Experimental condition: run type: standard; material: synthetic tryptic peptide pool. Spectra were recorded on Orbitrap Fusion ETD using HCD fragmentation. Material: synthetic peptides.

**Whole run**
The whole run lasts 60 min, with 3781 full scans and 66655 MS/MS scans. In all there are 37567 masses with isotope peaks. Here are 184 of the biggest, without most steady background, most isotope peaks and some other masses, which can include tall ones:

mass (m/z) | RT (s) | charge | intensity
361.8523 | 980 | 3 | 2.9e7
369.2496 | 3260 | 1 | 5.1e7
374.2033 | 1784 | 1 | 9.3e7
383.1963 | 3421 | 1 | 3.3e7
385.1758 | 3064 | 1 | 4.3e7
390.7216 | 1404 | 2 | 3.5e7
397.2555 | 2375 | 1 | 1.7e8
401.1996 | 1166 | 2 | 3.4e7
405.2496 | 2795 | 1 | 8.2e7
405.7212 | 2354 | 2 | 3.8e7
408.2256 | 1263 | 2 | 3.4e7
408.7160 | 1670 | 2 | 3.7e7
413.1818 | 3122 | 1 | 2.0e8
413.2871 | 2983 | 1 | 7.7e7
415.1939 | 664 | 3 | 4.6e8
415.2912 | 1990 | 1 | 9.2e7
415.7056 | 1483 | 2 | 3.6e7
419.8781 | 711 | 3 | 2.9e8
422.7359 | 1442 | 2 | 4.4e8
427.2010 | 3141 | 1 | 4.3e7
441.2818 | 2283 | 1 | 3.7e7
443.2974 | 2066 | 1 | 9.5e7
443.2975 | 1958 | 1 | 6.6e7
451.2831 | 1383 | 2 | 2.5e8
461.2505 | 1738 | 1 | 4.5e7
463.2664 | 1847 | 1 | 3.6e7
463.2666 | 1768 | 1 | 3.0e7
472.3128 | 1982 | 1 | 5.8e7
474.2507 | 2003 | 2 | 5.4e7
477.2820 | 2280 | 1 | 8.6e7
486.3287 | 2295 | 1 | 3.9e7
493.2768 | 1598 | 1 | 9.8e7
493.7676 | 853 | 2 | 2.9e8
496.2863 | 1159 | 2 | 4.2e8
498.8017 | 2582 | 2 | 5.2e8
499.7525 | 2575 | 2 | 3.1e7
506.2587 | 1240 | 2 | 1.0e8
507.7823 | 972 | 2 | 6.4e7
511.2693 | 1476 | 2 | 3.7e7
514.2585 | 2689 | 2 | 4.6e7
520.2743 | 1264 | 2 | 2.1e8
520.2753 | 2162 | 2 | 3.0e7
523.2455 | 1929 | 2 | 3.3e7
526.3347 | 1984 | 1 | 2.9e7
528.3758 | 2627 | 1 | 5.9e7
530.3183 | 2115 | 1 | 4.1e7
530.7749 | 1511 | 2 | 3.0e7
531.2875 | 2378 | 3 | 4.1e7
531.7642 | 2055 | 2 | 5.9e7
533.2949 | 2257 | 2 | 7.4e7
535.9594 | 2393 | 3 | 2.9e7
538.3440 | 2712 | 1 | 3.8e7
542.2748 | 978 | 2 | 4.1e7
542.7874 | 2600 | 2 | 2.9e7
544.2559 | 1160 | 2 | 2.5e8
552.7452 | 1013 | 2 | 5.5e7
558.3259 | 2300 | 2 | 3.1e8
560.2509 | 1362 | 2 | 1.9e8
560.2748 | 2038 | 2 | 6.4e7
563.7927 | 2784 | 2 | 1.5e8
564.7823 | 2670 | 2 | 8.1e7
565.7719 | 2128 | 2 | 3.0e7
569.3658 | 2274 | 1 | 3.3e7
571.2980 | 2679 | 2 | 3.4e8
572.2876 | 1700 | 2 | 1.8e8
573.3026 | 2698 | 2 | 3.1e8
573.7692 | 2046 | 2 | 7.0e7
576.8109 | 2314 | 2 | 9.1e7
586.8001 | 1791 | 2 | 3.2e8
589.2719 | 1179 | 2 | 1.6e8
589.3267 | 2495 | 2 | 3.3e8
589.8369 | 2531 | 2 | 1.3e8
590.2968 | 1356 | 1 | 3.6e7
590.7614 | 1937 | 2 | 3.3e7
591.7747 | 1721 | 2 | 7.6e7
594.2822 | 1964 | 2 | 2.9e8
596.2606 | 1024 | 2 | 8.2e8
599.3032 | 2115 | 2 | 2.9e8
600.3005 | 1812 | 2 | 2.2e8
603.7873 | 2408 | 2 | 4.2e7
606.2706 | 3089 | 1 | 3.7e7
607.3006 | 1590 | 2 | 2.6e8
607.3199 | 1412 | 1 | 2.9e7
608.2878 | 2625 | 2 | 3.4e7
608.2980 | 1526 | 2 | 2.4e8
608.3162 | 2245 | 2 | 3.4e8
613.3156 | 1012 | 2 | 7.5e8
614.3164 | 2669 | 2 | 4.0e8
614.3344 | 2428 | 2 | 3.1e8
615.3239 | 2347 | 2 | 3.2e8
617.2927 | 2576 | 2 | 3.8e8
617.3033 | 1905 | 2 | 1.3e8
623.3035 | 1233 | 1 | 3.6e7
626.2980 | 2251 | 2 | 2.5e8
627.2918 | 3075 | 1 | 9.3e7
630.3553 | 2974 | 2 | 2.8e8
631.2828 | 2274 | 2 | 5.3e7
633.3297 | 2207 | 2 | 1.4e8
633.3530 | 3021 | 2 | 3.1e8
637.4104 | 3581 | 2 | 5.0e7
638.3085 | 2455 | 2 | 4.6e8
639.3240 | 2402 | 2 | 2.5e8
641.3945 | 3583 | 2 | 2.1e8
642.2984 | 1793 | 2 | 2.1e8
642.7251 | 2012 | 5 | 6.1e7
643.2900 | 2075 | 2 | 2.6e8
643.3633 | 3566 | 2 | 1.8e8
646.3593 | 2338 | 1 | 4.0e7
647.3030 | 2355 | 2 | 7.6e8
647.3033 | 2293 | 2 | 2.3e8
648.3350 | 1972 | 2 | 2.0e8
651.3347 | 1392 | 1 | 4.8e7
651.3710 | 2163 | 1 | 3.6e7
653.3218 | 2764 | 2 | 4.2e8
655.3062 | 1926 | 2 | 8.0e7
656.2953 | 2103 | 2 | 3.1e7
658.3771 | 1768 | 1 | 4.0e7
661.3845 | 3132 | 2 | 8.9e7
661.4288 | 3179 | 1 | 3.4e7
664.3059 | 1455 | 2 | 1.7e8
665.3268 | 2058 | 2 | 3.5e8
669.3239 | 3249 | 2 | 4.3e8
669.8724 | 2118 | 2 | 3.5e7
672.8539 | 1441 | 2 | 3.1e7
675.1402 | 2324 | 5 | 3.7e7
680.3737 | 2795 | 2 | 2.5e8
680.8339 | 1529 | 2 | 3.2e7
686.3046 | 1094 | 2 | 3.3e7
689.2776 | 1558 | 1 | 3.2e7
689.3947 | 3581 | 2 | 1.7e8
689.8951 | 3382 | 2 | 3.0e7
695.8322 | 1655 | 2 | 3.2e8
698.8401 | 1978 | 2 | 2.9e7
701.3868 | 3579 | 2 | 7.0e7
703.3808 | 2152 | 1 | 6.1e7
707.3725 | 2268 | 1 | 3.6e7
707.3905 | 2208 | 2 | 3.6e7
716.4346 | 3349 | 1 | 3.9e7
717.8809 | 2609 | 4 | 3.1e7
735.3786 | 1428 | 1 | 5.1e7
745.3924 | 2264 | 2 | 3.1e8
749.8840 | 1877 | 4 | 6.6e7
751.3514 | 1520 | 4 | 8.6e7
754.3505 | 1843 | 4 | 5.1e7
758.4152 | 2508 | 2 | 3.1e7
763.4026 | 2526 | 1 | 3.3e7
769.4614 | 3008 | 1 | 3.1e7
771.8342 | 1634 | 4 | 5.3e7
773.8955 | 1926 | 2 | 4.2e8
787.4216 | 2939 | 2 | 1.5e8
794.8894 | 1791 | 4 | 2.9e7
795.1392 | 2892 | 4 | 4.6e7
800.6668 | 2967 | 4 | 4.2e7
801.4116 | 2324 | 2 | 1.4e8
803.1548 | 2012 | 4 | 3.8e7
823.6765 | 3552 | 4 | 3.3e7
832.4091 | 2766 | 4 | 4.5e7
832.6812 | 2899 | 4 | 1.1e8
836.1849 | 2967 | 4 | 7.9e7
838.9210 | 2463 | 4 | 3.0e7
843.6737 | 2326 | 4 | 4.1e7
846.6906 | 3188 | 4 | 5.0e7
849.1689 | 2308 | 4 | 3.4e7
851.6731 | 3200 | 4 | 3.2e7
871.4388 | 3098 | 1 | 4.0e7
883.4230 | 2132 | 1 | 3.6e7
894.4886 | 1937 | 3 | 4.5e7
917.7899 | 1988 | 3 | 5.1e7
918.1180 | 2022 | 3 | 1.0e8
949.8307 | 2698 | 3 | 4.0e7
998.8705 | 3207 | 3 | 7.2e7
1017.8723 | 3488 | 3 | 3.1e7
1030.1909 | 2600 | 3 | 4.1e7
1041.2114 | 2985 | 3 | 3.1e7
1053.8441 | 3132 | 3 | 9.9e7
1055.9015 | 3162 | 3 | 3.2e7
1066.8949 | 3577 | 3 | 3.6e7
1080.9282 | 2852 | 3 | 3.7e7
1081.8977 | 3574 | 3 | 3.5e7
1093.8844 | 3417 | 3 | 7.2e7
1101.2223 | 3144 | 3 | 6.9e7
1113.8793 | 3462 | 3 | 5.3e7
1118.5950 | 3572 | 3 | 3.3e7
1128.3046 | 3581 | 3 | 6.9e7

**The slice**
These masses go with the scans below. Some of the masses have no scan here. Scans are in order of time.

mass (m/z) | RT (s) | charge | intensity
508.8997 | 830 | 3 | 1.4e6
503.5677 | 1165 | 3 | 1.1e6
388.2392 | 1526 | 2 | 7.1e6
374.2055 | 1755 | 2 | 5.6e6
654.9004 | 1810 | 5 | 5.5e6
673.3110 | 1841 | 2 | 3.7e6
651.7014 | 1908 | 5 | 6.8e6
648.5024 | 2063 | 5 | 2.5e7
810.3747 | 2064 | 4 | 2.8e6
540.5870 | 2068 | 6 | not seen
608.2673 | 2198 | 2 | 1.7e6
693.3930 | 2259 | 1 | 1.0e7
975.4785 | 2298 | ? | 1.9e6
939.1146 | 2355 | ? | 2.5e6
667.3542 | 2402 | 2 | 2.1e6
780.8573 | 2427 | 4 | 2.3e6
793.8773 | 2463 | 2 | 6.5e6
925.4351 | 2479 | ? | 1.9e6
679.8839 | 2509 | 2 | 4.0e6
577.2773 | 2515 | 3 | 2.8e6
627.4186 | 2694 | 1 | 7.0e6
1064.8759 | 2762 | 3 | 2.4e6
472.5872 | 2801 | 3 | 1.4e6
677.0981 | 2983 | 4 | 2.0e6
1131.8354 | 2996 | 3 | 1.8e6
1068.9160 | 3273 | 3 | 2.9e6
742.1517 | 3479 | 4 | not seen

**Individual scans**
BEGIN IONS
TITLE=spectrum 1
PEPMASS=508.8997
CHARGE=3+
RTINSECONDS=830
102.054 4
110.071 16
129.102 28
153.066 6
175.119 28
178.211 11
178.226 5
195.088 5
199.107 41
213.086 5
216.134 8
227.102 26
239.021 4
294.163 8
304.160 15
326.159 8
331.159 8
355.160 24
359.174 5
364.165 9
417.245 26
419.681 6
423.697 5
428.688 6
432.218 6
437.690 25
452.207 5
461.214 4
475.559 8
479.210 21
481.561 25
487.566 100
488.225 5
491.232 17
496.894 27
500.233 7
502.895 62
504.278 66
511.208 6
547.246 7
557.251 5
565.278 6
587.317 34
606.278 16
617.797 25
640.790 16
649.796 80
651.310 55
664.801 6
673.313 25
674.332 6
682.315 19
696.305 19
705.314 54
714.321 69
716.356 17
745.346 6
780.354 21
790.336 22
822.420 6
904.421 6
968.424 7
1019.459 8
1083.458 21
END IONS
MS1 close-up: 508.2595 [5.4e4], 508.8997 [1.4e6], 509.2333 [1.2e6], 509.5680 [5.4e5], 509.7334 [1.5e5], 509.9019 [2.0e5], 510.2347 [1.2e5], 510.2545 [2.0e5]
Shortlist:
  PESKDSTEM(+15.99)SLER: confident, 99%
Fragment ions: 175.119 (y1), 304.160 (y2), 417.245 (y3), 504.278 (y4), 651.310 (y5), 326.159 (y5^2+), 780.354 (y6), 968.424 (y8), 1083.458 (y9), 606.278 (y10^2+), 649.796 (y11^2+), 714.321 (y12^2+), 227.102 (b2), 557.251 (b5), 437.690 (b8^2+), 511.208 (b9^2+), 587.317 (y5-CH4SO), 294.163 (y5-CH4SO^2+), 716.356 (y6-CH4SO), 904.421 (y8-CH4SO), 1019.459 (y9-CH4SO), 617.797 (y11-CH4SO^2+), 640.790 (y11-H2O^2+), 682.315 (y12-CH4SO^2+), 705.314 (y12-H2O^2+), 364.165 (b7-H2O^2+), 428.688 (b8-H2O^2+), 199.107 (a2), 487.566 (parent-CH4SO^3+), 502.895 (parent-H2O^3+), 216.134 (int SK), 331.159 (int SKD), 102.054 (E immonium)

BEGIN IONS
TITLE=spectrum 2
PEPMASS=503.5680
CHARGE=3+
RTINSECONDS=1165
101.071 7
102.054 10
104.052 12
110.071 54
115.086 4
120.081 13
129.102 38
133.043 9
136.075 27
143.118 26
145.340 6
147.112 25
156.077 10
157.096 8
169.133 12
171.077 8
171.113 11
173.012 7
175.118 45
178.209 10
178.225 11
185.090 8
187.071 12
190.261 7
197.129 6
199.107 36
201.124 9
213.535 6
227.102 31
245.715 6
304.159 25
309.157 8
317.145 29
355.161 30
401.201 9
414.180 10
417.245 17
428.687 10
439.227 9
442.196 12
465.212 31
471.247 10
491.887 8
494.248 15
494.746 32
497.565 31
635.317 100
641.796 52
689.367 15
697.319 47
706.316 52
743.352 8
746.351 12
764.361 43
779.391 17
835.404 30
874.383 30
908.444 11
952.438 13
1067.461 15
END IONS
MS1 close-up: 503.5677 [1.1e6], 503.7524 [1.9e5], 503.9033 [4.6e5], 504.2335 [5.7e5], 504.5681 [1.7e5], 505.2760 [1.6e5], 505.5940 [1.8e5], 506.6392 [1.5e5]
Compared with scan 1, the neutral mass is about 16.00 Da lighter. Recurring here: scan 1's b2, y1, y2 and y3. Shifted by that mass, divided by the ion's charge: that scan's y5 to 635.317, y6 to 764.361, y8 to 952.438, y9 to 1067.461, y11^2+ to 641.796.
Shortlist:
  PESKDSTEMSLER: confident, 99%
Fragment ions: 175.118 (y1), 304.159 (y2), 417.245 (y3), 635.317 (y5), 764.361 (y6), 952.438 (y8), 1067.461 (y9), 641.796 (y11^2+), 706.316 (y12^2+), 227.102 (b2), 874.383 (b8), 309.157 (y5-H2O^2+), 746.351 (y6-H2O), 697.319 (y12-H2O^2+), 428.687 (b8-H2O^2+), 199.107 (a2), 497.565 (parent-H2O^3+), 201.124 (int SL), 102.054 (E immonium), 104.052 (M immonium)

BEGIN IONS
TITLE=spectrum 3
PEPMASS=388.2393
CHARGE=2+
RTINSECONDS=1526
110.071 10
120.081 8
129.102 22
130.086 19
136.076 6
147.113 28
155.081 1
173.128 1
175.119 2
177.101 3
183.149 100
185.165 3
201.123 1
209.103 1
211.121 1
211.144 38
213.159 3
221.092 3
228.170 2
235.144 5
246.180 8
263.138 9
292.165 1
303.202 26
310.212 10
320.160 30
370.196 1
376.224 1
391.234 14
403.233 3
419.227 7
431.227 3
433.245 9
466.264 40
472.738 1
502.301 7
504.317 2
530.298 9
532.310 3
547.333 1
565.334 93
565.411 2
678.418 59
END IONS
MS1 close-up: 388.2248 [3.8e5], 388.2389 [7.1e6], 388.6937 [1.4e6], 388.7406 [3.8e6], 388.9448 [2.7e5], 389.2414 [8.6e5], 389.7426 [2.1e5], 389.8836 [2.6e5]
Shortlist:
  PIVYGVK: confident, 99%
Fragment ions: 147.113 (y1), 246.180 (y2), 303.202 (y3), 466.264 (y4), 565.334 (y5), 678.418 (y6), 211.144 (b2), 310.212 (b3), 530.298 (b5), 129.102 (y1-H2O), 130.086 (y1-NH3), 228.170 (y2-H2O), 183.149 (a2), 502.301 (a5), 185.165 (int IV-CO), 213.159 (int IV), 221.092 (int YG), 235.144 (int VY-CO), 263.138 (int VY), 320.160 (int VYG), 376.224 (int IVY), 419.227 (int VYGV), 433.245 (int IVYG), 136.076 (Y immonium)

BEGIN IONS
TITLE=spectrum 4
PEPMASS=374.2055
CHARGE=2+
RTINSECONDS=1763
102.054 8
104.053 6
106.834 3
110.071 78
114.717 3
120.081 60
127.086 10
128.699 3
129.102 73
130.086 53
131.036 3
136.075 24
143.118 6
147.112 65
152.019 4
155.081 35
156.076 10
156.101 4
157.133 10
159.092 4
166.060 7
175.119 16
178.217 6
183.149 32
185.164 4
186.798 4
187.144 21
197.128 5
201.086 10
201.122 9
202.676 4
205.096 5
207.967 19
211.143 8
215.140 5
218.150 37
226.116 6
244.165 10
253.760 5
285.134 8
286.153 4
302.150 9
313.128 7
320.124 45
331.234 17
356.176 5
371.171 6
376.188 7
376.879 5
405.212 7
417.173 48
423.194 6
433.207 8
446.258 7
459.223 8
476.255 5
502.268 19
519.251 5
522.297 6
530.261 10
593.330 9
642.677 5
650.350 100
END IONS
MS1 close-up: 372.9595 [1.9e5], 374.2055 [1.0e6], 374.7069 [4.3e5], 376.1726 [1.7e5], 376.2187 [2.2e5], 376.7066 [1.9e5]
Shortlist:
  PGFDLAK: confident, 99%
Fragment ions: 147.112 (y1), 218.150 (y2), 331.234 (y3), 446.258 (y4), 593.330 (y5), 650.350 (y6), 155.081 (b2), 302.150 (b3), 417.173 (b4), 530.261 (b5), 129.102 (y1-H2O), 130.086 (y1-NH3), 201.122 (y2-NH3), 127.086 (a2), 502.268 (a5), 205.096 (int GF), 320.124 (int GFD), 376.188 (int FDL), 433.207 (int GFDL), 120.081 (F immonium)

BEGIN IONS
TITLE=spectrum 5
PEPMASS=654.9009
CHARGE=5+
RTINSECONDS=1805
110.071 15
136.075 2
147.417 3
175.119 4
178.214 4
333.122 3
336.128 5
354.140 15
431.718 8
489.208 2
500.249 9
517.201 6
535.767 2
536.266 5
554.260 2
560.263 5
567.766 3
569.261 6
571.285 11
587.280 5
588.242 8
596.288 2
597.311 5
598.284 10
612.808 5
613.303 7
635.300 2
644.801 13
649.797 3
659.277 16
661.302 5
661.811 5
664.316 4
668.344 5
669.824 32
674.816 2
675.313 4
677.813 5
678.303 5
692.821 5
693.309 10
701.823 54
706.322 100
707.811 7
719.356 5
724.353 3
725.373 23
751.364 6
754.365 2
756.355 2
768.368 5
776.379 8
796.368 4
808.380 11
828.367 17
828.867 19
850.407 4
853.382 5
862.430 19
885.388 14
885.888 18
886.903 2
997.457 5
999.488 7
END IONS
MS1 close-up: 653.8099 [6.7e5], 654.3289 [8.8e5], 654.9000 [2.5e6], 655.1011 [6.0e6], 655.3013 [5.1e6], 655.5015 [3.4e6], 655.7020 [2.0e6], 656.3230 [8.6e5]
Shortlist:
  SEHYAAPQLHGYGPM(+15.99)NVNM(+15.99)AAHHGAGAFFR: confident, 99%
Fragment ions: 175.119 (y1), 597.311 (y5), 668.344 (y6), 725.373 (y7), 862.430 (y8), 431.718 (y8^2+), 999.488 (y9), 500.249 (y9^2+), 535.767 (y10^2+), 571.285 (y11^2+), 644.801 (y12^2+), 701.823 (y13^2+), 751.364 (y14^2+), 808.380 (y15^2+), 796.368 (y22^3+), 354.140 (b3), 517.201 (b4), 588.242 (b5), 659.277 (b6), 567.766 (b10^2+), 677.813 (b12^2+), 706.322 (b13^2+), 828.367 (b15^2+), 885.388 (b16^2+), 612.808 (y12-CH4SO^2+), 669.824 (y13-CH4SO^2+), 693.309 (y13-NH3^2+), 719.356 (y14-CH4SO^2+), 776.379 (y15-CH4SO^2+), 336.128 (b3-H2O), 587.280 (b11-H2O^2+), 489.208 (a4), 333.122 (int NM(+15.99)A), 110.071 (H immonium), 136.075 (Y immonium), 613.303 (y12-CH4SO^2+ iso1), 678.303 (b12^2+ iso1), 828.867 (b15^2+ iso1), 885.888 (b16^2+ iso1)

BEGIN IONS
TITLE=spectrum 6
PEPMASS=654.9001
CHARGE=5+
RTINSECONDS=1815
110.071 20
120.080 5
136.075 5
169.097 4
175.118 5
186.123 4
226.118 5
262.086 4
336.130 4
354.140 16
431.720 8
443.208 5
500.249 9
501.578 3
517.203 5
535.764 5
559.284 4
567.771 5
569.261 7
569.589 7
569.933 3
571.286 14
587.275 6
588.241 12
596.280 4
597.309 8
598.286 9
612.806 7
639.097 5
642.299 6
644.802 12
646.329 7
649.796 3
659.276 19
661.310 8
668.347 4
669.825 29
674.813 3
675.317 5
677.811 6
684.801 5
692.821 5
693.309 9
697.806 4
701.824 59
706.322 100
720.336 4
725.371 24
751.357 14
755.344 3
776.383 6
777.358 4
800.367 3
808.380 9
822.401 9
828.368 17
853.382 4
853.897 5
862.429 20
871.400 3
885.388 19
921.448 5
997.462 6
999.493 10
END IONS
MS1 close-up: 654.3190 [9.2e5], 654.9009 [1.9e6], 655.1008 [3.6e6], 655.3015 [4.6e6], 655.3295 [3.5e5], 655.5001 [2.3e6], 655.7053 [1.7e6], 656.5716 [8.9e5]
The same precursor as scan 5 and at about the same time. Recurring here: scan 5's y9, y9^2+, y10^2+, y11^2+, y12^2+, y13^2+, y14^2+ and y15^2+.
Shortlist:
  SEHYAAPQLHGYGPM(+15.99)NVNM(+15.99)AAHHGAGAFFR: confident, 99%
Fragment ions: 175.118 (y1), 597.309 (y5), 668.347 (y6), 725.371 (y7), 862.429 (y8), 431.720 (y8^2+), 999.493 (y9), 500.249 (y9^2+), 535.764 (y10^2+), 571.286 (y11^2+), 644.802 (y12^2+), 701.824 (y13^2+), 751.357 (y14^2+), 808.380 (y15^2+), 871.400 (y24^3+), 354.140 (b3), 517.203 (b4), 588.241 (b5), 659.276 (b6), 997.462 (b9), 567.771 (b10^2+), 596.280 (b11^2+), 677.811 (b12^2+), 706.322 (b13^2+), 828.368 (b15^2+), 885.388 (b16^2+), 612.806 (y12-CH4SO^2+), 669.825 (y13-CH4SO^2+), 693.309 (y13-NH3^2+), 776.383 (y15-CH4SO^2+), 336.130 (b3-H2O), 587.275 (b11-H2O^2+), 697.806 (b13-NH3^2+), 169.097 (int AP), 226.118 (int PQ), 262.086 (int M(+15.99)N), 443.208 (int HYAA), 110.071 (H immonium), 120.080 (F immonium), 136.075 (Y immonium)

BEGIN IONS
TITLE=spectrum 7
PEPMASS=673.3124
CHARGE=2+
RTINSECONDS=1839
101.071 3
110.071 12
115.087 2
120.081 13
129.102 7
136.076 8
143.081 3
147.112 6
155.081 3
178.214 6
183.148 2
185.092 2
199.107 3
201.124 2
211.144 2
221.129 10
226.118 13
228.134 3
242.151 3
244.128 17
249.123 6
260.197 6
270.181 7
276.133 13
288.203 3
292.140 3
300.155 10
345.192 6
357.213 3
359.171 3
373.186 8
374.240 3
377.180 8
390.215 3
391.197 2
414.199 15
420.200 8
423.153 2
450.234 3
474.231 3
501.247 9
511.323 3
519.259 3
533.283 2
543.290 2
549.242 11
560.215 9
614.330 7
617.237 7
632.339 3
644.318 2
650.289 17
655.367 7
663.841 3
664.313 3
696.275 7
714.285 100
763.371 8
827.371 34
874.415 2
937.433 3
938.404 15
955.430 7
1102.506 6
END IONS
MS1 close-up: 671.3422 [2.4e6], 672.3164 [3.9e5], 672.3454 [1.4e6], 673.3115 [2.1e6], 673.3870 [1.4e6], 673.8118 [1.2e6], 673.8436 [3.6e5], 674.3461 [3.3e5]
Shortlist:
  AATFQLPGHQEM(+15.99): confident, 99%
Fragment ions: 423.153 (y3), 560.215 (y4), 617.237 (y5), 714.285 (y6), 827.371 (y7), 955.430 (y8), 1102.506 (y9), 143.081 (b2), 244.128 (b3), 391.197 (b4), 519.259 (b5), 632.339 (b6), 650.289 (y6-CH4SO), 696.275 (y6-H2O), 763.371 (y7-CH4SO), 937.433 (y8-H2O), 938.404 (y8-NH3), 226.118 (b3-H2O), 373.186 (b4-H2O), 501.247 (b5-H2O), 614.330 (b6-H2O), 115.087 (a2), 664.313 (parent-H2O^2+), 155.081 (int PG), 183.148 (int LP-CO), 211.144 (int LP), 221.129 (int TF-CO), 242.151 (int QL), 249.123 (int TF), 276.133 (int FQ), 292.140 (int PGH), 359.171 (int TFQ-H2O), 377.180 (int TFQ), 420.200 (int PGHQ), 549.242 (int PGHQE), 101.071 (Q immonium), 110.071 (H immonium), 120.081 (F immonium)

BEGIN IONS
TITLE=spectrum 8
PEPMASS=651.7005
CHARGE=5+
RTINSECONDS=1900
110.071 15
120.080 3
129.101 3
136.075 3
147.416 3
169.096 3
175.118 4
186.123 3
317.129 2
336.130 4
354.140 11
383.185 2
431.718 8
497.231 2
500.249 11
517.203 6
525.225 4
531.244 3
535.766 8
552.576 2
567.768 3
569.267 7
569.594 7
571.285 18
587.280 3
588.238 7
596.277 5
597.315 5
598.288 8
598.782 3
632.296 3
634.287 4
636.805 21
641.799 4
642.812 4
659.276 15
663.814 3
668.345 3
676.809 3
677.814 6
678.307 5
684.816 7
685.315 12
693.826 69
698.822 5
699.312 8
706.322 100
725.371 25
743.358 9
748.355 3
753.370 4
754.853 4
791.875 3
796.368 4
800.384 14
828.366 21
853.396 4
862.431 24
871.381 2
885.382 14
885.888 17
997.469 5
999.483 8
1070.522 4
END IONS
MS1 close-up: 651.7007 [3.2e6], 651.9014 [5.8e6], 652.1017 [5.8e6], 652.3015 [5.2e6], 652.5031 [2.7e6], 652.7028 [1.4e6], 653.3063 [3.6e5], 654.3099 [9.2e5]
Compared with scan 6, this peptide measures about 16.00 Da lighter. The peaks in common include scan 6's y6, y7, y8, y8^2+, y9, y9^2+, y10^2+ and y11^2+. Moved by the same mass, divided by the ion's charge: that scan's y12^2+ to 636.805, y13^2+ to 693.826, y14^2+ to 743.358, y15^2+ to 800.384.
Shortlist:
  SEHYAAPQLHGYGPM(+15.99)NVNMAAHHGAGAFFR: confident, 99%
Fragment ions: 175.118 (y1), 597.315 (y5), 668.345 (y6), 725.371 (y7), 862.431 (y8), 431.718 (y8^2+), 999.483 (y9), 500.249 (y9^2+), 1070.522 (y10), 535.766 (y10^2+), 571.285 (y11^2+), 636.805 (y12^2+), 693.826 (y13^2+), 743.358 (y14^2+), 800.384 (y15^2+), 634.287 (y18^3+), 354.140 (b3), 517.203 (b4), 588.238 (b5), 659.276 (b6), 997.469 (b9), 567.768 (b10^2+), 596.277 (b11^2+), 677.814 (b12^2+), 706.322 (b13^2+), 754.853 (b14^2+), 828.366 (b15^2+), 552.576 (b15^3+), 885.382 (b16^2+), 685.315 (y13-NH3^2+), 791.875 (y15-NH3^2+), 336.130 (b3-H2O), 587.280 (b11-H2O^2+), 169.096 (int AP), 317.129 (int NMA), 110.071 (H immonium), 120.080 (F immonium), 136.075 (Y immonium), 678.307 (b12^2+ iso1), 885.888 (b16^2+ iso1)

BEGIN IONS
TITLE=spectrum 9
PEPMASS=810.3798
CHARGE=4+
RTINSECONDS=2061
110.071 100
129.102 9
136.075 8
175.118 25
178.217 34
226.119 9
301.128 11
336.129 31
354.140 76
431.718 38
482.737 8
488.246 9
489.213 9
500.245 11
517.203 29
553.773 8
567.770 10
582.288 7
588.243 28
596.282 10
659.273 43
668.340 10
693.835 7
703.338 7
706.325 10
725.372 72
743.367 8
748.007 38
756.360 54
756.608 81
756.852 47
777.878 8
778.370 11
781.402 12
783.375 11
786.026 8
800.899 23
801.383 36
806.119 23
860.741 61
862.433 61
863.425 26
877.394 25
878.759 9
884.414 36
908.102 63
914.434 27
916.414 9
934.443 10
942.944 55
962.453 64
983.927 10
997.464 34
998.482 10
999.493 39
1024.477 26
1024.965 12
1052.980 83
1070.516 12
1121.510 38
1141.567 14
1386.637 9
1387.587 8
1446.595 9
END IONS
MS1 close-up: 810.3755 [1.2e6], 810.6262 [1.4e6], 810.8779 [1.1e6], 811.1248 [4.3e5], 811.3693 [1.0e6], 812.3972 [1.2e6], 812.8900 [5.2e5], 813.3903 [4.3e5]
Against scan 8, the neutral mass is about 15.98 Da lighter. Recurring here: scan 8's y7, y8, y8^2+, y9, y9^2+, y10, y13^2+ and y14^2+. Moved by the same mass, divided by the ion's charge: scan 8's b16^2+ to 877.394.
Shortlist:
  SEHYAAPQLHGYGPMNVNMAAHHGAGAFFR: confident, 99%
Fragment ions: 175.118 (y1), 668.340 (y6), 725.372 (y7), 862.433 (y8), 431.718 (y8^2+), 999.493 (y9), 500.245 (y9^2+), 1070.516 (y10), 1141.567 (y11), 1386.637 (y13), 693.835 (y13^2+), 743.367 (y14^2+), 914.434 (y17^2+), 942.944 (y18^2+), 1024.477 (y19^2+), 1052.980 (y20^2+), 1121.510 (y21^2+), 748.007 (y21^3+), 860.741 (y24^3+), 908.102 (y26^3+), 962.453 (y27^3+), 756.360 (y28^4+), 354.140 (b3), 517.203 (b4), 588.243 (b5), 659.273 (b6), 997.464 (b9), 567.770 (b10^2+), 596.282 (b11^2+), 706.325 (b13^2+), 877.394 (b16^2+), 983.927 (b18^2+), 934.443 (y18-NH3^2+), 336.129 (b3-H2O), 489.213 (a4), 806.119 (parent-NH3^4+), 226.119 (int PQ), 301.128 (int HY), 110.071 (H immonium), 136.075 (Y immonium), 756.608 (y28^4+ iso1), 756.852 (y28^4+ iso2), 863.425 (y8 iso1), 998.482 (b9 iso1), 1024.965 (y19^2+ iso1)

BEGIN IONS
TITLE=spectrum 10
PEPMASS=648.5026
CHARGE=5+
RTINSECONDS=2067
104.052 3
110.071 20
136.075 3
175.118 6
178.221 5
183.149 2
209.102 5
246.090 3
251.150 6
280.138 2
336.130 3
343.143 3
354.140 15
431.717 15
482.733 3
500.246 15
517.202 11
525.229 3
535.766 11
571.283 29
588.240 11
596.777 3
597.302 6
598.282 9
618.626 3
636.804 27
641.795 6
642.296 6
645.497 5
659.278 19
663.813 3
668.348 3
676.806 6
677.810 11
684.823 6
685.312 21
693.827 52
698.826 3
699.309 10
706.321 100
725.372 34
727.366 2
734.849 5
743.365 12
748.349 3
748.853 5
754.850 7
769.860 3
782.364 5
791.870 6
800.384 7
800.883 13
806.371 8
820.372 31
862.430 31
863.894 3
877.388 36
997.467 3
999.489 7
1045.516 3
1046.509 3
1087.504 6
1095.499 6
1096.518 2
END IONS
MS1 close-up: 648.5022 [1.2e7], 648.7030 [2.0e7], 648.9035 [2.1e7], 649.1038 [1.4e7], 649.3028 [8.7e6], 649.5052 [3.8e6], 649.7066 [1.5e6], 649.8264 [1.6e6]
Same neutral mass as scan 9, in a different charge state and at about the same time. Recurring here: scan 9's y6, y7, y8, y8^2+, y9, y9^2+, y13^2+ and y14^2+.
Shortlist:
  SEHYAAPQLHGYGPMNVNMAAHHGAGAFFR: confident, 99%
Fragment ions: 175.118 (y1), 668.348 (y6), 725.372 (y7), 862.430 (y8), 431.717 (y8^2+), 999.489 (y9), 500.246 (y9^2+), 535.766 (y10^2+), 571.283 (y11^2+), 636.804 (y12^2+), 693.827 (y13^2+), 743.365 (y14^2+), 800.384 (y15^2+), 354.140 (b3), 517.202 (b4), 588.240 (b5), 659.278 (b6), 997.467 (b9), 677.810 (b12^2+), 706.321 (b13^2+), 754.850 (b14^2+), 820.372 (b15^2+), 877.388 (b16^2+), 685.312 (y13-NH3^2+), 734.849 (y14-NH3^2+), 791.870 (y15-NH3^2+), 336.130 (b3-H2O), 209.102 (int AH), 246.090 (int MN), 251.150 (int LH), 280.138 (int AAH), 343.143 (int PMN), 104.052 (M immonium), 110.071 (H immonium), 136.075 (Y immonium), 800.883 (y15^2+ iso1)

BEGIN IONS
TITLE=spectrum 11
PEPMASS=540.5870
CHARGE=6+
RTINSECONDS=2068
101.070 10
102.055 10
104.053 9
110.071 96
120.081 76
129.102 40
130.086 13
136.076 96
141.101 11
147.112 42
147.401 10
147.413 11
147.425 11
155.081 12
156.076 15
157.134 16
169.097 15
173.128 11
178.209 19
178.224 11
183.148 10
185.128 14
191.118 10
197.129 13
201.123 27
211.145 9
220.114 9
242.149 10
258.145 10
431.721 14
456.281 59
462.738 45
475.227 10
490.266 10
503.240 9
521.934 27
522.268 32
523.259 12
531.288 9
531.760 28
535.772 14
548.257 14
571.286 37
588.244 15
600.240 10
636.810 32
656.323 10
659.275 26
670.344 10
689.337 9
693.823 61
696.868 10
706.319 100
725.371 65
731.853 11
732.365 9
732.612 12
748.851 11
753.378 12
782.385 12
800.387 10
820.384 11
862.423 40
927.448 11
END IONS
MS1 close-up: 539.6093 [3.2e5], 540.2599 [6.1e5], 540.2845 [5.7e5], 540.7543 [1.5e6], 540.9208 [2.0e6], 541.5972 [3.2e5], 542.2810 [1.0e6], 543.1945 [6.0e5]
The same neutral mass as scan 10, at another charge and at about the same time. The peaks in common include that scan's y7, y8, y8^2+, y10^2+, y11^2+, y12^2+, y13^2+ and y15^2+.
Shortlist:
  SEHYAAPQLHGYGPMNVNMAAHHGAGAFFR: fairly confident, 90%
Fragment ions: 725.371 (y7), 862.423 (y8), 431.721 (y8^2+), 535.772 (y10^2+), 571.286 (y11^2+), 636.810 (y12^2+), 693.823 (y13^2+), 800.387 (y15^2+), 588.244 (b5), 659.275 (b6), 706.319 (b13^2+), 820.384 (b15^2+), 656.323 (b18^3+), 523.259 (y4-NH3), 141.101 (int AP-CO), 155.081 (int GP), 169.097 (int AP), 242.149 (int QL), 101.070 (Q immonium), 102.055 (E immonium), 104.053 (M immonium), 110.071 (H immonium), 120.081 (F immonium), 136.076 (Y immonium)

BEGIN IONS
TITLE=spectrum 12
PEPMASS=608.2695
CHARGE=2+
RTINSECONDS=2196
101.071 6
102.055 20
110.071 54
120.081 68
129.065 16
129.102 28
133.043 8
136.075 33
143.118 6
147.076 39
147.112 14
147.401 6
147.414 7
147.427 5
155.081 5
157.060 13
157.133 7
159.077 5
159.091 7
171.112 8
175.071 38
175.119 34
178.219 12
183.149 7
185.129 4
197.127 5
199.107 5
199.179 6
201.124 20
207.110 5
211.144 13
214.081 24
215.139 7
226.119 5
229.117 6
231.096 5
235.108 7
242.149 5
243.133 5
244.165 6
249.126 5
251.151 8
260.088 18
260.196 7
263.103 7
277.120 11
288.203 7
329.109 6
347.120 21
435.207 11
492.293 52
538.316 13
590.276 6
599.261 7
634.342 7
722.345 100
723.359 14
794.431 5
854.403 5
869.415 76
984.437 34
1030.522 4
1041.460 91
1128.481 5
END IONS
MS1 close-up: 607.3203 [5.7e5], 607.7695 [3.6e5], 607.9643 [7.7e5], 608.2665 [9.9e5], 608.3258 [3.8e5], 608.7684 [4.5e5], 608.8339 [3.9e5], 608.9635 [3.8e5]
Shortlist:
  SSGDFDDGFLR: confident, 99%
Fragment ions: 175.119 (y1), 288.203 (y2), 492.293 (y4), 722.345 (y6), 869.415 (y7), 435.207 (y7^2+), 984.437 (y8), 1041.460 (y9), 1128.481 (y10), 175.071 (b2), 347.120 (b4), 157.060 (b2-H2O), 214.081 (b3-H2O), 329.109 (b4-H2O), 147.076 (a2), 599.261 (parent-H2O^2+), 235.108 (int DF-CO), 260.088 (int SGD), 263.103 (int DF), 120.081 (F immonium), 723.359 (y6 iso1)

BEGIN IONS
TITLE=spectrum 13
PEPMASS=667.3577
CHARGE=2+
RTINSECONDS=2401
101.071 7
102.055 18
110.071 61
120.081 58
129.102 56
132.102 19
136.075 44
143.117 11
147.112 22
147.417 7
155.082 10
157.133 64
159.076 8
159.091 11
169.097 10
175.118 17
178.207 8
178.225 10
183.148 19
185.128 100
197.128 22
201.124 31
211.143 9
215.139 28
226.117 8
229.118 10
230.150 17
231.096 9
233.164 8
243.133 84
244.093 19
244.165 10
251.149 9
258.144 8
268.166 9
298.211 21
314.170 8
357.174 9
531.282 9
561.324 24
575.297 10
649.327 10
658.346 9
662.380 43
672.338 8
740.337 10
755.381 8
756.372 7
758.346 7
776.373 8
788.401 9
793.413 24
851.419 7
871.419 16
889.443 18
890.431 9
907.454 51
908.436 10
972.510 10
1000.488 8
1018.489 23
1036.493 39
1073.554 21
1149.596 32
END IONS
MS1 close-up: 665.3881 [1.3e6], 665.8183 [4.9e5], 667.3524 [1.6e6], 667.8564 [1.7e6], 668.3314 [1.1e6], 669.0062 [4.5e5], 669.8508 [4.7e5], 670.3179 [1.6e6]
Shortlist:
  LALENMTKATEL: confident, 99%
Fragment ions: 132.102 (y1), 561.324 (y5), 662.380 (y6), 793.413 (y7), 907.454 (y8), 1036.493 (y9), 1149.596 (y10), 575.297 (y10^2+), 185.128 (b2), 298.211 (b3), 672.338 (b6), 972.510 (b9), 1073.554 (b10), 243.133 (y2-H2O), 776.373 (y7-NH3), 889.443 (y8-H2O), 890.431 (y8-NH3), 1018.489 (y9-H2O), 755.381 (b7-H2O), 756.372 (b7-NH3), 157.133 (a2), 658.346 (parent-H2O^2+), 230.150 (int TK), 231.096 (int TE), 244.093 (int EN), 314.170 (int ALE), 357.174 (int LEN), 102.055 (E immonium)

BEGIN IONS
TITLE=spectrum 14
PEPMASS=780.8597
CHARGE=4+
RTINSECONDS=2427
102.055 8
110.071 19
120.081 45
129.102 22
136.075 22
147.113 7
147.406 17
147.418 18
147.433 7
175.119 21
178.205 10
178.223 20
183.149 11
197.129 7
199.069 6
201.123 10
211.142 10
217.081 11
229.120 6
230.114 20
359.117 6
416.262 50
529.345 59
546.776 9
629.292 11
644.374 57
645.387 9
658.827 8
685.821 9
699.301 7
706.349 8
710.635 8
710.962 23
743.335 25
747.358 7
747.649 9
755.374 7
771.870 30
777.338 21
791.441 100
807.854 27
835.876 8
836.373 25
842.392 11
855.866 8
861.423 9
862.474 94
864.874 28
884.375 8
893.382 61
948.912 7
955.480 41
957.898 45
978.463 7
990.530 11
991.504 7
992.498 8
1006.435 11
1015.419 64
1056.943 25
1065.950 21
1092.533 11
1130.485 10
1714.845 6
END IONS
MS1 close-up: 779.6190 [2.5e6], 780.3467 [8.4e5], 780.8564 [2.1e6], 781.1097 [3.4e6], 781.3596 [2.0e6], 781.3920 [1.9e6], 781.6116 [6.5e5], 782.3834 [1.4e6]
Shortlist:
  DIRDNVIHYDDEGGGEEDTQAFDIGALR: confident, 99%
Fragment ions: 175.119 (y1), 416.262 (y4), 529.345 (y5), 644.374 (y6), 791.441 (y7), 862.474 (y8), 990.530 (y9), 836.373 (y23^3+), 229.120 (b2), 743.335 (b12^2+), 893.382 (b16^2+), 957.898 (b17^2+), 1015.419 (b18^2+), 1065.950 (b19^2+), 710.962 (b19^3+), 777.338 (b21^3+), 884.375 (b16-H2O^2+), 948.912 (b17-H2O^2+), 1006.435 (b18-H2O^2+), 1056.943 (b19-H2O^2+), 201.123 (a2), 199.069 (int DT-H2O), 217.081 (int DT), 230.114 (int TQ), 359.117 (int DEGG), 102.055 (E immonium), 110.071 (H immonium), 120.081 (F immonium), 136.075 (Y immonium), 645.387 (y6 iso1)

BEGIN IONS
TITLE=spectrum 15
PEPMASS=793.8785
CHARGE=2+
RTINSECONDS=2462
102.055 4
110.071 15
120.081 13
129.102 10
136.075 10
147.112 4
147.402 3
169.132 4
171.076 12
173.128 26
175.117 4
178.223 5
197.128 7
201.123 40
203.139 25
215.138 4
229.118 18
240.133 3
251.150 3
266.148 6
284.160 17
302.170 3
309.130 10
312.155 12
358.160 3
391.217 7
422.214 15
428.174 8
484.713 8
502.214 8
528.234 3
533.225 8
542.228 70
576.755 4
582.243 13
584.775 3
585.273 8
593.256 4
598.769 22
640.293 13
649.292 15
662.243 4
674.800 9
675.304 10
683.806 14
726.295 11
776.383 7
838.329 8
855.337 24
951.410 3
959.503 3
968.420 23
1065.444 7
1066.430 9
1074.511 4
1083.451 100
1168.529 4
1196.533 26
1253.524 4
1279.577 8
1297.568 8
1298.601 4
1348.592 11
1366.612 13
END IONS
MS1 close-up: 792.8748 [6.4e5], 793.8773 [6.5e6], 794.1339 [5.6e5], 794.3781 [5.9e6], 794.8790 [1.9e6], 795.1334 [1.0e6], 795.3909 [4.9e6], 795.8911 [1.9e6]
Shortlist:
  GNHLC(+57.02)GSELDITSLA: confident, 99%
Fragment ions: 203.139 (y2), 391.217 (y4), 309.130 (b3), 422.214 (b4), 582.243 (b5), 726.295 (b7), 855.337 (b8), 428.174 (b8^2+), 968.420 (b9), 484.713 (b9^2+), 1083.451 (b10), 542.228 (b10^2+), 1196.533 (b11), 598.769 (b11^2+), 1297.568 (b12), 649.292 (b12^2+), 1065.444 (b10-H2O), 1066.430 (b10-NH3), 533.225 (b10-H2O^2+), 1279.577 (b12-H2O), 640.293 (b12-H2O^2+), 1366.612 (b13-H2O), 683.806 (b13-H2O^2+), 1168.529 (a11), 173.128 (int SL-CO), 197.128 (int IT-H2O), 201.123 (int SL), 215.138 (int IT), 229.118 (int LD), 251.150 (int HL), 284.160 (int ITS-H2O), 302.170 (int ITS), 358.160 (int ELD), 102.055 (E immonium), 110.071 (H immonium)

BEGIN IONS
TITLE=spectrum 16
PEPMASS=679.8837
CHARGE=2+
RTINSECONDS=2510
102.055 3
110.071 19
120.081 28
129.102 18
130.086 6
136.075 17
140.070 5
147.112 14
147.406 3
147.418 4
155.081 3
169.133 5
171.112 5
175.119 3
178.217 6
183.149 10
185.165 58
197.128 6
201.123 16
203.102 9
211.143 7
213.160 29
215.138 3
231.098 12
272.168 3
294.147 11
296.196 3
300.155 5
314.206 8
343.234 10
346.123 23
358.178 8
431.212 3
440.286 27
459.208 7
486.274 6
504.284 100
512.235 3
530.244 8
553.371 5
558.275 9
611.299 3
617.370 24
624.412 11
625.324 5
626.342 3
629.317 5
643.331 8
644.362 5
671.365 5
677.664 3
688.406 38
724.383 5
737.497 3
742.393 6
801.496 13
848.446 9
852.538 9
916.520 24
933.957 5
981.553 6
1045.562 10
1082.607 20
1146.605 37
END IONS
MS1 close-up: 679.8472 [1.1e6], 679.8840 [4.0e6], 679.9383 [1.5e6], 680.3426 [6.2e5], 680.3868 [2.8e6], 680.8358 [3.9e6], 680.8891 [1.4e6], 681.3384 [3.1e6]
Shortlist:
  LVTEDIALPLM(+15.99)K: confident, 99%
Fragment ions: 147.112 (y1), 294.147 (y2), 504.284 (y4), 617.370 (y5), 688.406 (y6), 801.496 (y7), 916.520 (y8), 1045.562 (y9), 1146.605 (y10), 213.160 (b2), 314.206 (b3), 558.275 (b5), 671.365 (b6), 742.393 (b7), 129.102 (y1-H2O), 130.086 (y1-NH3), 343.234 (y3-CH4SO), 440.286 (y4-CH4SO), 486.274 (y4-H2O), 553.371 (y5-CH4SO), 624.412 (y6-CH4SO), 737.497 (y7-CH4SO), 981.553 (y9-CH4SO), 1082.607 (y10-CH4SO), 296.196 (b3-H2O), 724.383 (b7-H2O), 185.165 (a2), 183.149 (int LP-CO), 201.123 (int VT), 203.102 (int TE-CO), 211.143 (int LP), 231.098 (int TE), 300.155 (int DIA), 346.123 (int TED), 358.178 (int PLM(+15.99)), 459.208 (int TEDI), 102.055 (E immonium)

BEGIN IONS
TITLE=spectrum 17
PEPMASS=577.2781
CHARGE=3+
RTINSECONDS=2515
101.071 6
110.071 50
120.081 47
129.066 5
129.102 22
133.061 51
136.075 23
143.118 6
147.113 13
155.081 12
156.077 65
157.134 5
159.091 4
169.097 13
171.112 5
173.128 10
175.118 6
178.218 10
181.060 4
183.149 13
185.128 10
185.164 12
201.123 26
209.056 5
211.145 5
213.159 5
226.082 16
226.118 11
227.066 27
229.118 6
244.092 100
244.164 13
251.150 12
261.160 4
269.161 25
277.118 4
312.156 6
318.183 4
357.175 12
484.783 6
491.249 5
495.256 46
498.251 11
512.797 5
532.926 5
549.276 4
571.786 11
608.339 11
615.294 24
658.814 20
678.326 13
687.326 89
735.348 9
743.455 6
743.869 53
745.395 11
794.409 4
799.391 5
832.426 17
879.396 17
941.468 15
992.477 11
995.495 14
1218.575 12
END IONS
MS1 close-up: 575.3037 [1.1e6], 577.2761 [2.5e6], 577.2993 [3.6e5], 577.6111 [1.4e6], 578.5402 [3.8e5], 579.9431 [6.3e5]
Shortlist:
  DQLGSSFYSHLPELH: confident, 99%
Fragment ions: 156.077 (y1), 269.161 (y2), 495.256 (y4), 608.339 (y5), 745.395 (y6), 832.426 (y7), 995.495 (y8), 498.251 (y8^2+), 571.786 (y9^2+), 615.294 (y10^2+), 658.814 (y11^2+), 687.326 (y12^2+), 743.869 (y13^2+), 244.092 (b2), 357.175 (b3), 251.150 (y2-H2O), 678.326 (y12-H2O^2+), 799.391 (y14-NH3^2+), 226.082 (b2-H2O), 227.066 (b2-NH3), 143.118 (int LG-CO), 171.112 (int LG), 183.149 (int LP-CO), 211.145 (int LP), 101.071 (Q immonium), 110.071 (H immonium), 120.081 (F immonium), 136.075 (Y immonium)

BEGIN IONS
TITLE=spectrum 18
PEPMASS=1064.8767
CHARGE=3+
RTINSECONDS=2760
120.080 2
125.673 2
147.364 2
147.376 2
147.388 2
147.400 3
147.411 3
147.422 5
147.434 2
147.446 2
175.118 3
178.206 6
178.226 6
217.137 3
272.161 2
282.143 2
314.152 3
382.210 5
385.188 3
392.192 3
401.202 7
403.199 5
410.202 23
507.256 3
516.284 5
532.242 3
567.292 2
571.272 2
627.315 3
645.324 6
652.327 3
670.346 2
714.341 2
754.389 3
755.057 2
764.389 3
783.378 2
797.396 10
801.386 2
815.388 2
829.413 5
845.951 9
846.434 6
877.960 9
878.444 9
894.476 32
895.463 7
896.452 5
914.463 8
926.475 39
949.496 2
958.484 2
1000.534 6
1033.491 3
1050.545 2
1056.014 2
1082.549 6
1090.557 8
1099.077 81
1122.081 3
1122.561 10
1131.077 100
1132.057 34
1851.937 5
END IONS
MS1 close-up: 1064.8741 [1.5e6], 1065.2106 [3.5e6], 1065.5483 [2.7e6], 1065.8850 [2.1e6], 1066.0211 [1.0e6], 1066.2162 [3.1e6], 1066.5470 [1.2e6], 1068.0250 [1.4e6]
Shortlist:
  MLSALESTVPPSQPPPVGTSAIHMSLLEM(+15.99)R: leaning, 80%
  MLSALESTVPPSQPPPVGTSAIHM(+15.99)SLLEMR: doubtful, 10%
Fragment ions (first sequence): 175.118 (y1), 764.389 (y6), 652.327 (y11^2+), 829.413 (y15^2+), 877.960 (y16^2+), 1851.937 (y17), 926.475 (y17^2+), 1082.549 (y20^2+), 1131.077 (y21^2+), 403.199 (b4), 516.284 (b5), 645.324 (b6), 845.951 (y16-CH4SO^2+), 894.476 (y17-CH4SO^2+), 1050.545 (y20-CH4SO^2+), 1099.077 (y21-CH4SO^2+), 1122.081 (y21-H2O^2+), 1122.561 (y21-NH3^2+), 314.152 (b3-H2O), 385.188 (b4-H2O), 627.315 (b6-H2O), 714.341 (b7-H2O), 815.388 (b8-H2O), 914.463 (b9-H2O), 217.137 (a2), 272.161 (int LSA), 282.143 (int PPS), 401.202 (int SALE), 410.202 (int PPSQ), 507.256 (int PPSQP)

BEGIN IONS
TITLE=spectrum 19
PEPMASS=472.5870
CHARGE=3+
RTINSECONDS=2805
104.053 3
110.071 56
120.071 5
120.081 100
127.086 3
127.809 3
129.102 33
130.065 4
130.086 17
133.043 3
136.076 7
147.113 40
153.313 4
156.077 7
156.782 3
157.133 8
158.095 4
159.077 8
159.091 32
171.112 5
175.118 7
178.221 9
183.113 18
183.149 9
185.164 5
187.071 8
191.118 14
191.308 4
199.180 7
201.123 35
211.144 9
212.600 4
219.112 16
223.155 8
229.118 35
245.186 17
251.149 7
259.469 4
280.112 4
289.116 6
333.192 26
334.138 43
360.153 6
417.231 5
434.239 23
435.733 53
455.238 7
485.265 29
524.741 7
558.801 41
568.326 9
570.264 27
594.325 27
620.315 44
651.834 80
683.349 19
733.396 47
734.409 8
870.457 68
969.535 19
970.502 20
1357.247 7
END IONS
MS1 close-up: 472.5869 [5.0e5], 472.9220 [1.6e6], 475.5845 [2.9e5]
Shortlist:
  IDAFVHIWTWK: confident, 99%
Fragment ions: 147.113 (y1), 333.192 (y2), 434.239 (y3), 620.315 (y4), 733.396 (y5), 870.457 (y6), 435.733 (y6^2+), 969.535 (y7), 485.265 (y7^2+), 558.801 (y8^2+), 594.325 (y9^2+), 651.834 (y10^2+), 229.118 (b2), 683.349 (b6), 129.102 (y1-H2O), 130.086 (y1-NH3), 201.123 (a2), 159.077 (int DA-CO), 187.071 (int DA), 191.118 (int AF-CO), 219.112 (int AF), 223.155 (int HI-CO), 251.149 (int HI), 334.138 (int DAF), 455.238 (int AFVH), 110.071 (H immonium), 120.081 (F immonium), 159.091 (W immonium), 734.409 (y5 iso1)

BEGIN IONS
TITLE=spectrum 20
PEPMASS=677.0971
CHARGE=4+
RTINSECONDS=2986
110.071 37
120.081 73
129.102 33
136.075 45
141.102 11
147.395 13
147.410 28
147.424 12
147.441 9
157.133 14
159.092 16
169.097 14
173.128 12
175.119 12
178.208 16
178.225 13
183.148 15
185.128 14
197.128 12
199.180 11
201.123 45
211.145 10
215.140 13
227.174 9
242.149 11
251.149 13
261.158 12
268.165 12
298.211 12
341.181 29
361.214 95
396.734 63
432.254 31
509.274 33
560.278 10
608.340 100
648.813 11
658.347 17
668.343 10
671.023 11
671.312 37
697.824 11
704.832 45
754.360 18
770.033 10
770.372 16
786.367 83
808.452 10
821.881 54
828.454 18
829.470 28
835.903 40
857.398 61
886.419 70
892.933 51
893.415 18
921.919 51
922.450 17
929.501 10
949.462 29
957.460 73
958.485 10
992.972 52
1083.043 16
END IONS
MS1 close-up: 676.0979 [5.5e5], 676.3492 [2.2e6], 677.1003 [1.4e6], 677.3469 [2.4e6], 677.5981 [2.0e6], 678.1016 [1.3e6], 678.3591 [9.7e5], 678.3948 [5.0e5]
Shortlist:
  PATAPAVLAAATYLQMEHVVQAC(+57.02)HR: confident, 99%
Fragment ions: 175.119 (y1), 671.312 (y5), 770.372 (y6), 697.824 (y11^2+), 754.360 (y12^2+), 835.903 (y13^2+), 886.419 (y14^2+), 957.460 (y16^2+), 992.972 (y17^2+), 169.097 (b2), 341.181 (b4), 509.274 (b6), 608.340 (b7), 141.102 (a2), 242.149 (a3), 268.165 (int PAV), 110.071 (H immonium), 136.075 (Y immonium)

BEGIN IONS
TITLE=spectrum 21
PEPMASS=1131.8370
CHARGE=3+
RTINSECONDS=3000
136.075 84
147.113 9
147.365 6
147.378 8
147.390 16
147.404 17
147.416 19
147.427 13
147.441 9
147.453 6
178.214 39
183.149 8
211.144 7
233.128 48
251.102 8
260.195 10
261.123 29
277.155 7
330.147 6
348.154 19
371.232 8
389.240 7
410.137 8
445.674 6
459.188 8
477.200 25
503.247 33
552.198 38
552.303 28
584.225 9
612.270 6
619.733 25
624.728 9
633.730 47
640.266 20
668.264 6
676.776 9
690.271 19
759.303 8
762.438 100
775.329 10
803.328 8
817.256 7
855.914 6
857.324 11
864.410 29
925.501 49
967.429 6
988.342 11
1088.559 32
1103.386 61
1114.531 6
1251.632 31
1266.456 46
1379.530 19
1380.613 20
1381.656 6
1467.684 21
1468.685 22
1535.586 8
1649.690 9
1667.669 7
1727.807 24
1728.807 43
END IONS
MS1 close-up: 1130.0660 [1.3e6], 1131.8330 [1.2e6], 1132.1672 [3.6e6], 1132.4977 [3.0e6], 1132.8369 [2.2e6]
Shortlist:
  ASQHC(+57.02)GSEMDYLSSLPYSEYYYPIYEIK: confident, 99%
Fragment ions: 147.113 (y1), 260.195 (y2), 389.240 (y3), 552.303 (y4), 762.438 (y6), 925.501 (y7), 1088.559 (y8), 1251.632 (y9), 1467.684 (y11), 1727.807 (y13), 864.410 (y13^2+), 584.225 (b5), 857.324 (b8), 988.342 (b9), 1103.386 (b10), 552.198 (b10^2+), 1266.456 (b11), 633.730 (b11^2+), 1379.530 (b12), 690.271 (b12^2+), 371.232 (y3-H2O), 855.914 (y13-NH3^2+), 624.728 (b11-H2O^2+), 1535.586 (b14-H2O), 183.149 (int LP-CO), 211.144 (int LP), 233.128 (int PY-CO), 251.102 (int YS), 261.123 (int PY), 277.155 (int YL), 330.147 (int PYS-H2O), 348.154 (int PYS), 410.137 (int MDY), 477.200 (int PYSE), 503.247 (int PIYE), 640.266 (int PYSEY), 803.328 (int PYSEYY), 136.075 (Y immonium), 1468.685 (y11 iso1), 1728.807 (y13 iso1)

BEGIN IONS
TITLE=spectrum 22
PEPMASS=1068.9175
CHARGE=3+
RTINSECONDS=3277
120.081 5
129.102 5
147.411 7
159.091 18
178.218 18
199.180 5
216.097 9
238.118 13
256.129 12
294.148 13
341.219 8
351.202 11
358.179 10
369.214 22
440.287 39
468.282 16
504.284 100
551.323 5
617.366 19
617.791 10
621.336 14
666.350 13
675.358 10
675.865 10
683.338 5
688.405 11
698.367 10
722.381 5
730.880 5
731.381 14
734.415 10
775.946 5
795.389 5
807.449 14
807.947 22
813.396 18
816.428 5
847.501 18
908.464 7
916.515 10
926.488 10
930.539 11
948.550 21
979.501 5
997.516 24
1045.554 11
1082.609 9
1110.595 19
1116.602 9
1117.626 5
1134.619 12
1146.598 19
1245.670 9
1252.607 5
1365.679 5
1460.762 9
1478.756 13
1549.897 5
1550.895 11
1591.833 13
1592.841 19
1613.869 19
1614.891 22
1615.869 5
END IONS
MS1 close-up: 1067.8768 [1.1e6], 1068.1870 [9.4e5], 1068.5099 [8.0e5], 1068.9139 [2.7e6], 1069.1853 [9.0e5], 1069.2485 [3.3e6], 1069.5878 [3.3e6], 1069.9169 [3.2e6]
Compared with scan 16, the neutral mass is about 1845.98 Da heavier. Recurring here: scan 16's y2, y4, y5, y6, y8, y9 and y10.
Shortlist:
  LPHSSVLTWNTEIPGITLVTEDIALPLM(+15.99)K: fairly confident, 90%
Fragment ions: 294.148 (y2), 504.284 (y4), 617.366 (y5), 688.405 (y6), 916.515 (y8), 1045.554 (y9), 1146.598 (y10), 1245.670 (y11), 621.336 (b6), 734.415 (b7), 1365.679 (b12), 683.338 (b12^2+), 1478.756 (b13), 129.102 (y1-H2O), 440.287 (y4-CH4SO), 1082.609 (y10-CH4SO), 1460.762 (b13-H2O), 730.880 (b13-H2O^2+), 731.381 (b13-NH3^2+), 358.179 (int PLM(+15.99)), 369.214 (int PGIT), 159.091 (W immonium)

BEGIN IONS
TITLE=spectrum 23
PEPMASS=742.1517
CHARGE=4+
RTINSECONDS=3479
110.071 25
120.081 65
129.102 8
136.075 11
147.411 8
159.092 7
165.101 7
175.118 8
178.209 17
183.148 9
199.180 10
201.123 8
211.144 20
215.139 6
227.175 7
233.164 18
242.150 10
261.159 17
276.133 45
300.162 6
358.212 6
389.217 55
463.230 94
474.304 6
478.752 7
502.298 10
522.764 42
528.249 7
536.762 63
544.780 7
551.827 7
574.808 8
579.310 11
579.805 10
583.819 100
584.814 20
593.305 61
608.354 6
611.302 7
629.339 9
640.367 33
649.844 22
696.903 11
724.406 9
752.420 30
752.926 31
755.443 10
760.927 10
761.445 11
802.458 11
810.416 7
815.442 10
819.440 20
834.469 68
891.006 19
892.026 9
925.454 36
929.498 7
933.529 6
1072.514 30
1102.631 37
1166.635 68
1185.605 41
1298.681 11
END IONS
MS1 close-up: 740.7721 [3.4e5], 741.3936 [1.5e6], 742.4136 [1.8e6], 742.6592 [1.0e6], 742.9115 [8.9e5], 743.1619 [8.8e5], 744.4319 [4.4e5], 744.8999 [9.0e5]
Shortlist:
  PPLHGPPNDFLIFQIIPLHSLSIM(+15.99)PR: fairly confident, 90%
Fragment ions: 175.118 (y1), 819.440 (y7), 478.752 (y8^2+), 1166.635 (y10), 583.819 (y10^2+), 640.367 (y11^2+), 696.903 (y12^2+), 760.927 (y13^2+), 834.469 (y14^2+), 891.006 (y15^2+), 300.162 (b6^2+), 810.416 (b8), 925.454 (b9), 463.230 (b9^2+), 1072.514 (b10), 536.762 (b10^2+), 1185.605 (b11), 593.305 (b11^2+), 1298.681 (b12), 649.844 (b12^2+), 755.443 (y7-CH4SO), 1102.631 (y10-CH4SO), 551.827 (y10-CH4SO^2+), 574.808 (y10-H2O^2+), 608.354 (y11-CH4SO^2+), 752.420 (y13-NH3^2+), 802.458 (y14-CH4SO^2+), 528.249 (b10-NH3^2+), 183.148 (int PL-CO), 199.180 (int LI-CO), 201.123 (int SL), 211.144 (int PL), 227.175 (int LI), 233.164 (int FL-CO), 242.150 (int QI), 261.159 (int FL), 276.133 (int FQ), 389.217 (int IFQ), 502.298 (int LIFQ), 110.071 (H immonium), 120.081 (F immonium), 752.926 (y13-NH3^2+ iso1)

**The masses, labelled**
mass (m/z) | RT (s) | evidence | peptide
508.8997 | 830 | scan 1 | PESKDSTEM(+15.99)SLER
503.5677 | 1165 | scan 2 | PESKDSTEMSLER
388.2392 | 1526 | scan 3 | PIVYGVK
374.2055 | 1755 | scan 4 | PGFDLAK
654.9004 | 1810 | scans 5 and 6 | SEHYAAPQLHGYGPM(+15.99)NVNM(+15.99)AAHHGAGAFFR
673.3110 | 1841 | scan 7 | AATFQLPGHQEM(+15.99)
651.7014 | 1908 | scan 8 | SEHYAAPQLHGYGPM(+15.99)NVNMAAHHGAGAFFR
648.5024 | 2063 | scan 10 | SEHYAAPQLHGYGPMNVNMAAHHGAGAFFR
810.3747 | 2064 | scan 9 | SEHYAAPQLHGYGPMNVNMAAHHGAGAFFR
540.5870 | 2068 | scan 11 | SEHYAAPQLHGYGPMNVNMAAHHGAGAFFR
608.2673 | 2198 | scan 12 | SSGDFDDGFLR
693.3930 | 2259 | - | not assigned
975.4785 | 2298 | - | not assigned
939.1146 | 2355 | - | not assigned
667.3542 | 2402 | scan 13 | LALENMTKATEL
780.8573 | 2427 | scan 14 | DIRDNVIHYDDEGGGEEDTQAFDIGALR
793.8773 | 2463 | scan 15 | GNHLC(+57.02)GSELDITSLA
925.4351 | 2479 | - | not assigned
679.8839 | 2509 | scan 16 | LVTEDIALPLM(+15.99)K
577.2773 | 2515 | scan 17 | DQLGSSFYSHLPELH
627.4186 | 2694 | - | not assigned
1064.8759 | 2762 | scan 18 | MLSALESTVPPSQPPPVGTSAIHMSLLEM(+15.99)R (site uncertain)
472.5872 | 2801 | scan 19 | IDAFVHIWTWK
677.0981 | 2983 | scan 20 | PATAPAVLAAATYLQMEHVVQAC(+57.02)HR
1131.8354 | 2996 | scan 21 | ASQHC(+57.02)GSEMDYLSSLPYSEYYYPIYEIK
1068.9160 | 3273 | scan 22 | LPHSSVLTWNTEIPGITLVTEDIALPLM(+15.99)K
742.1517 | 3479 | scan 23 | PPLHGPPNDFLIFQIIPLHSLSIM(+15.99)PR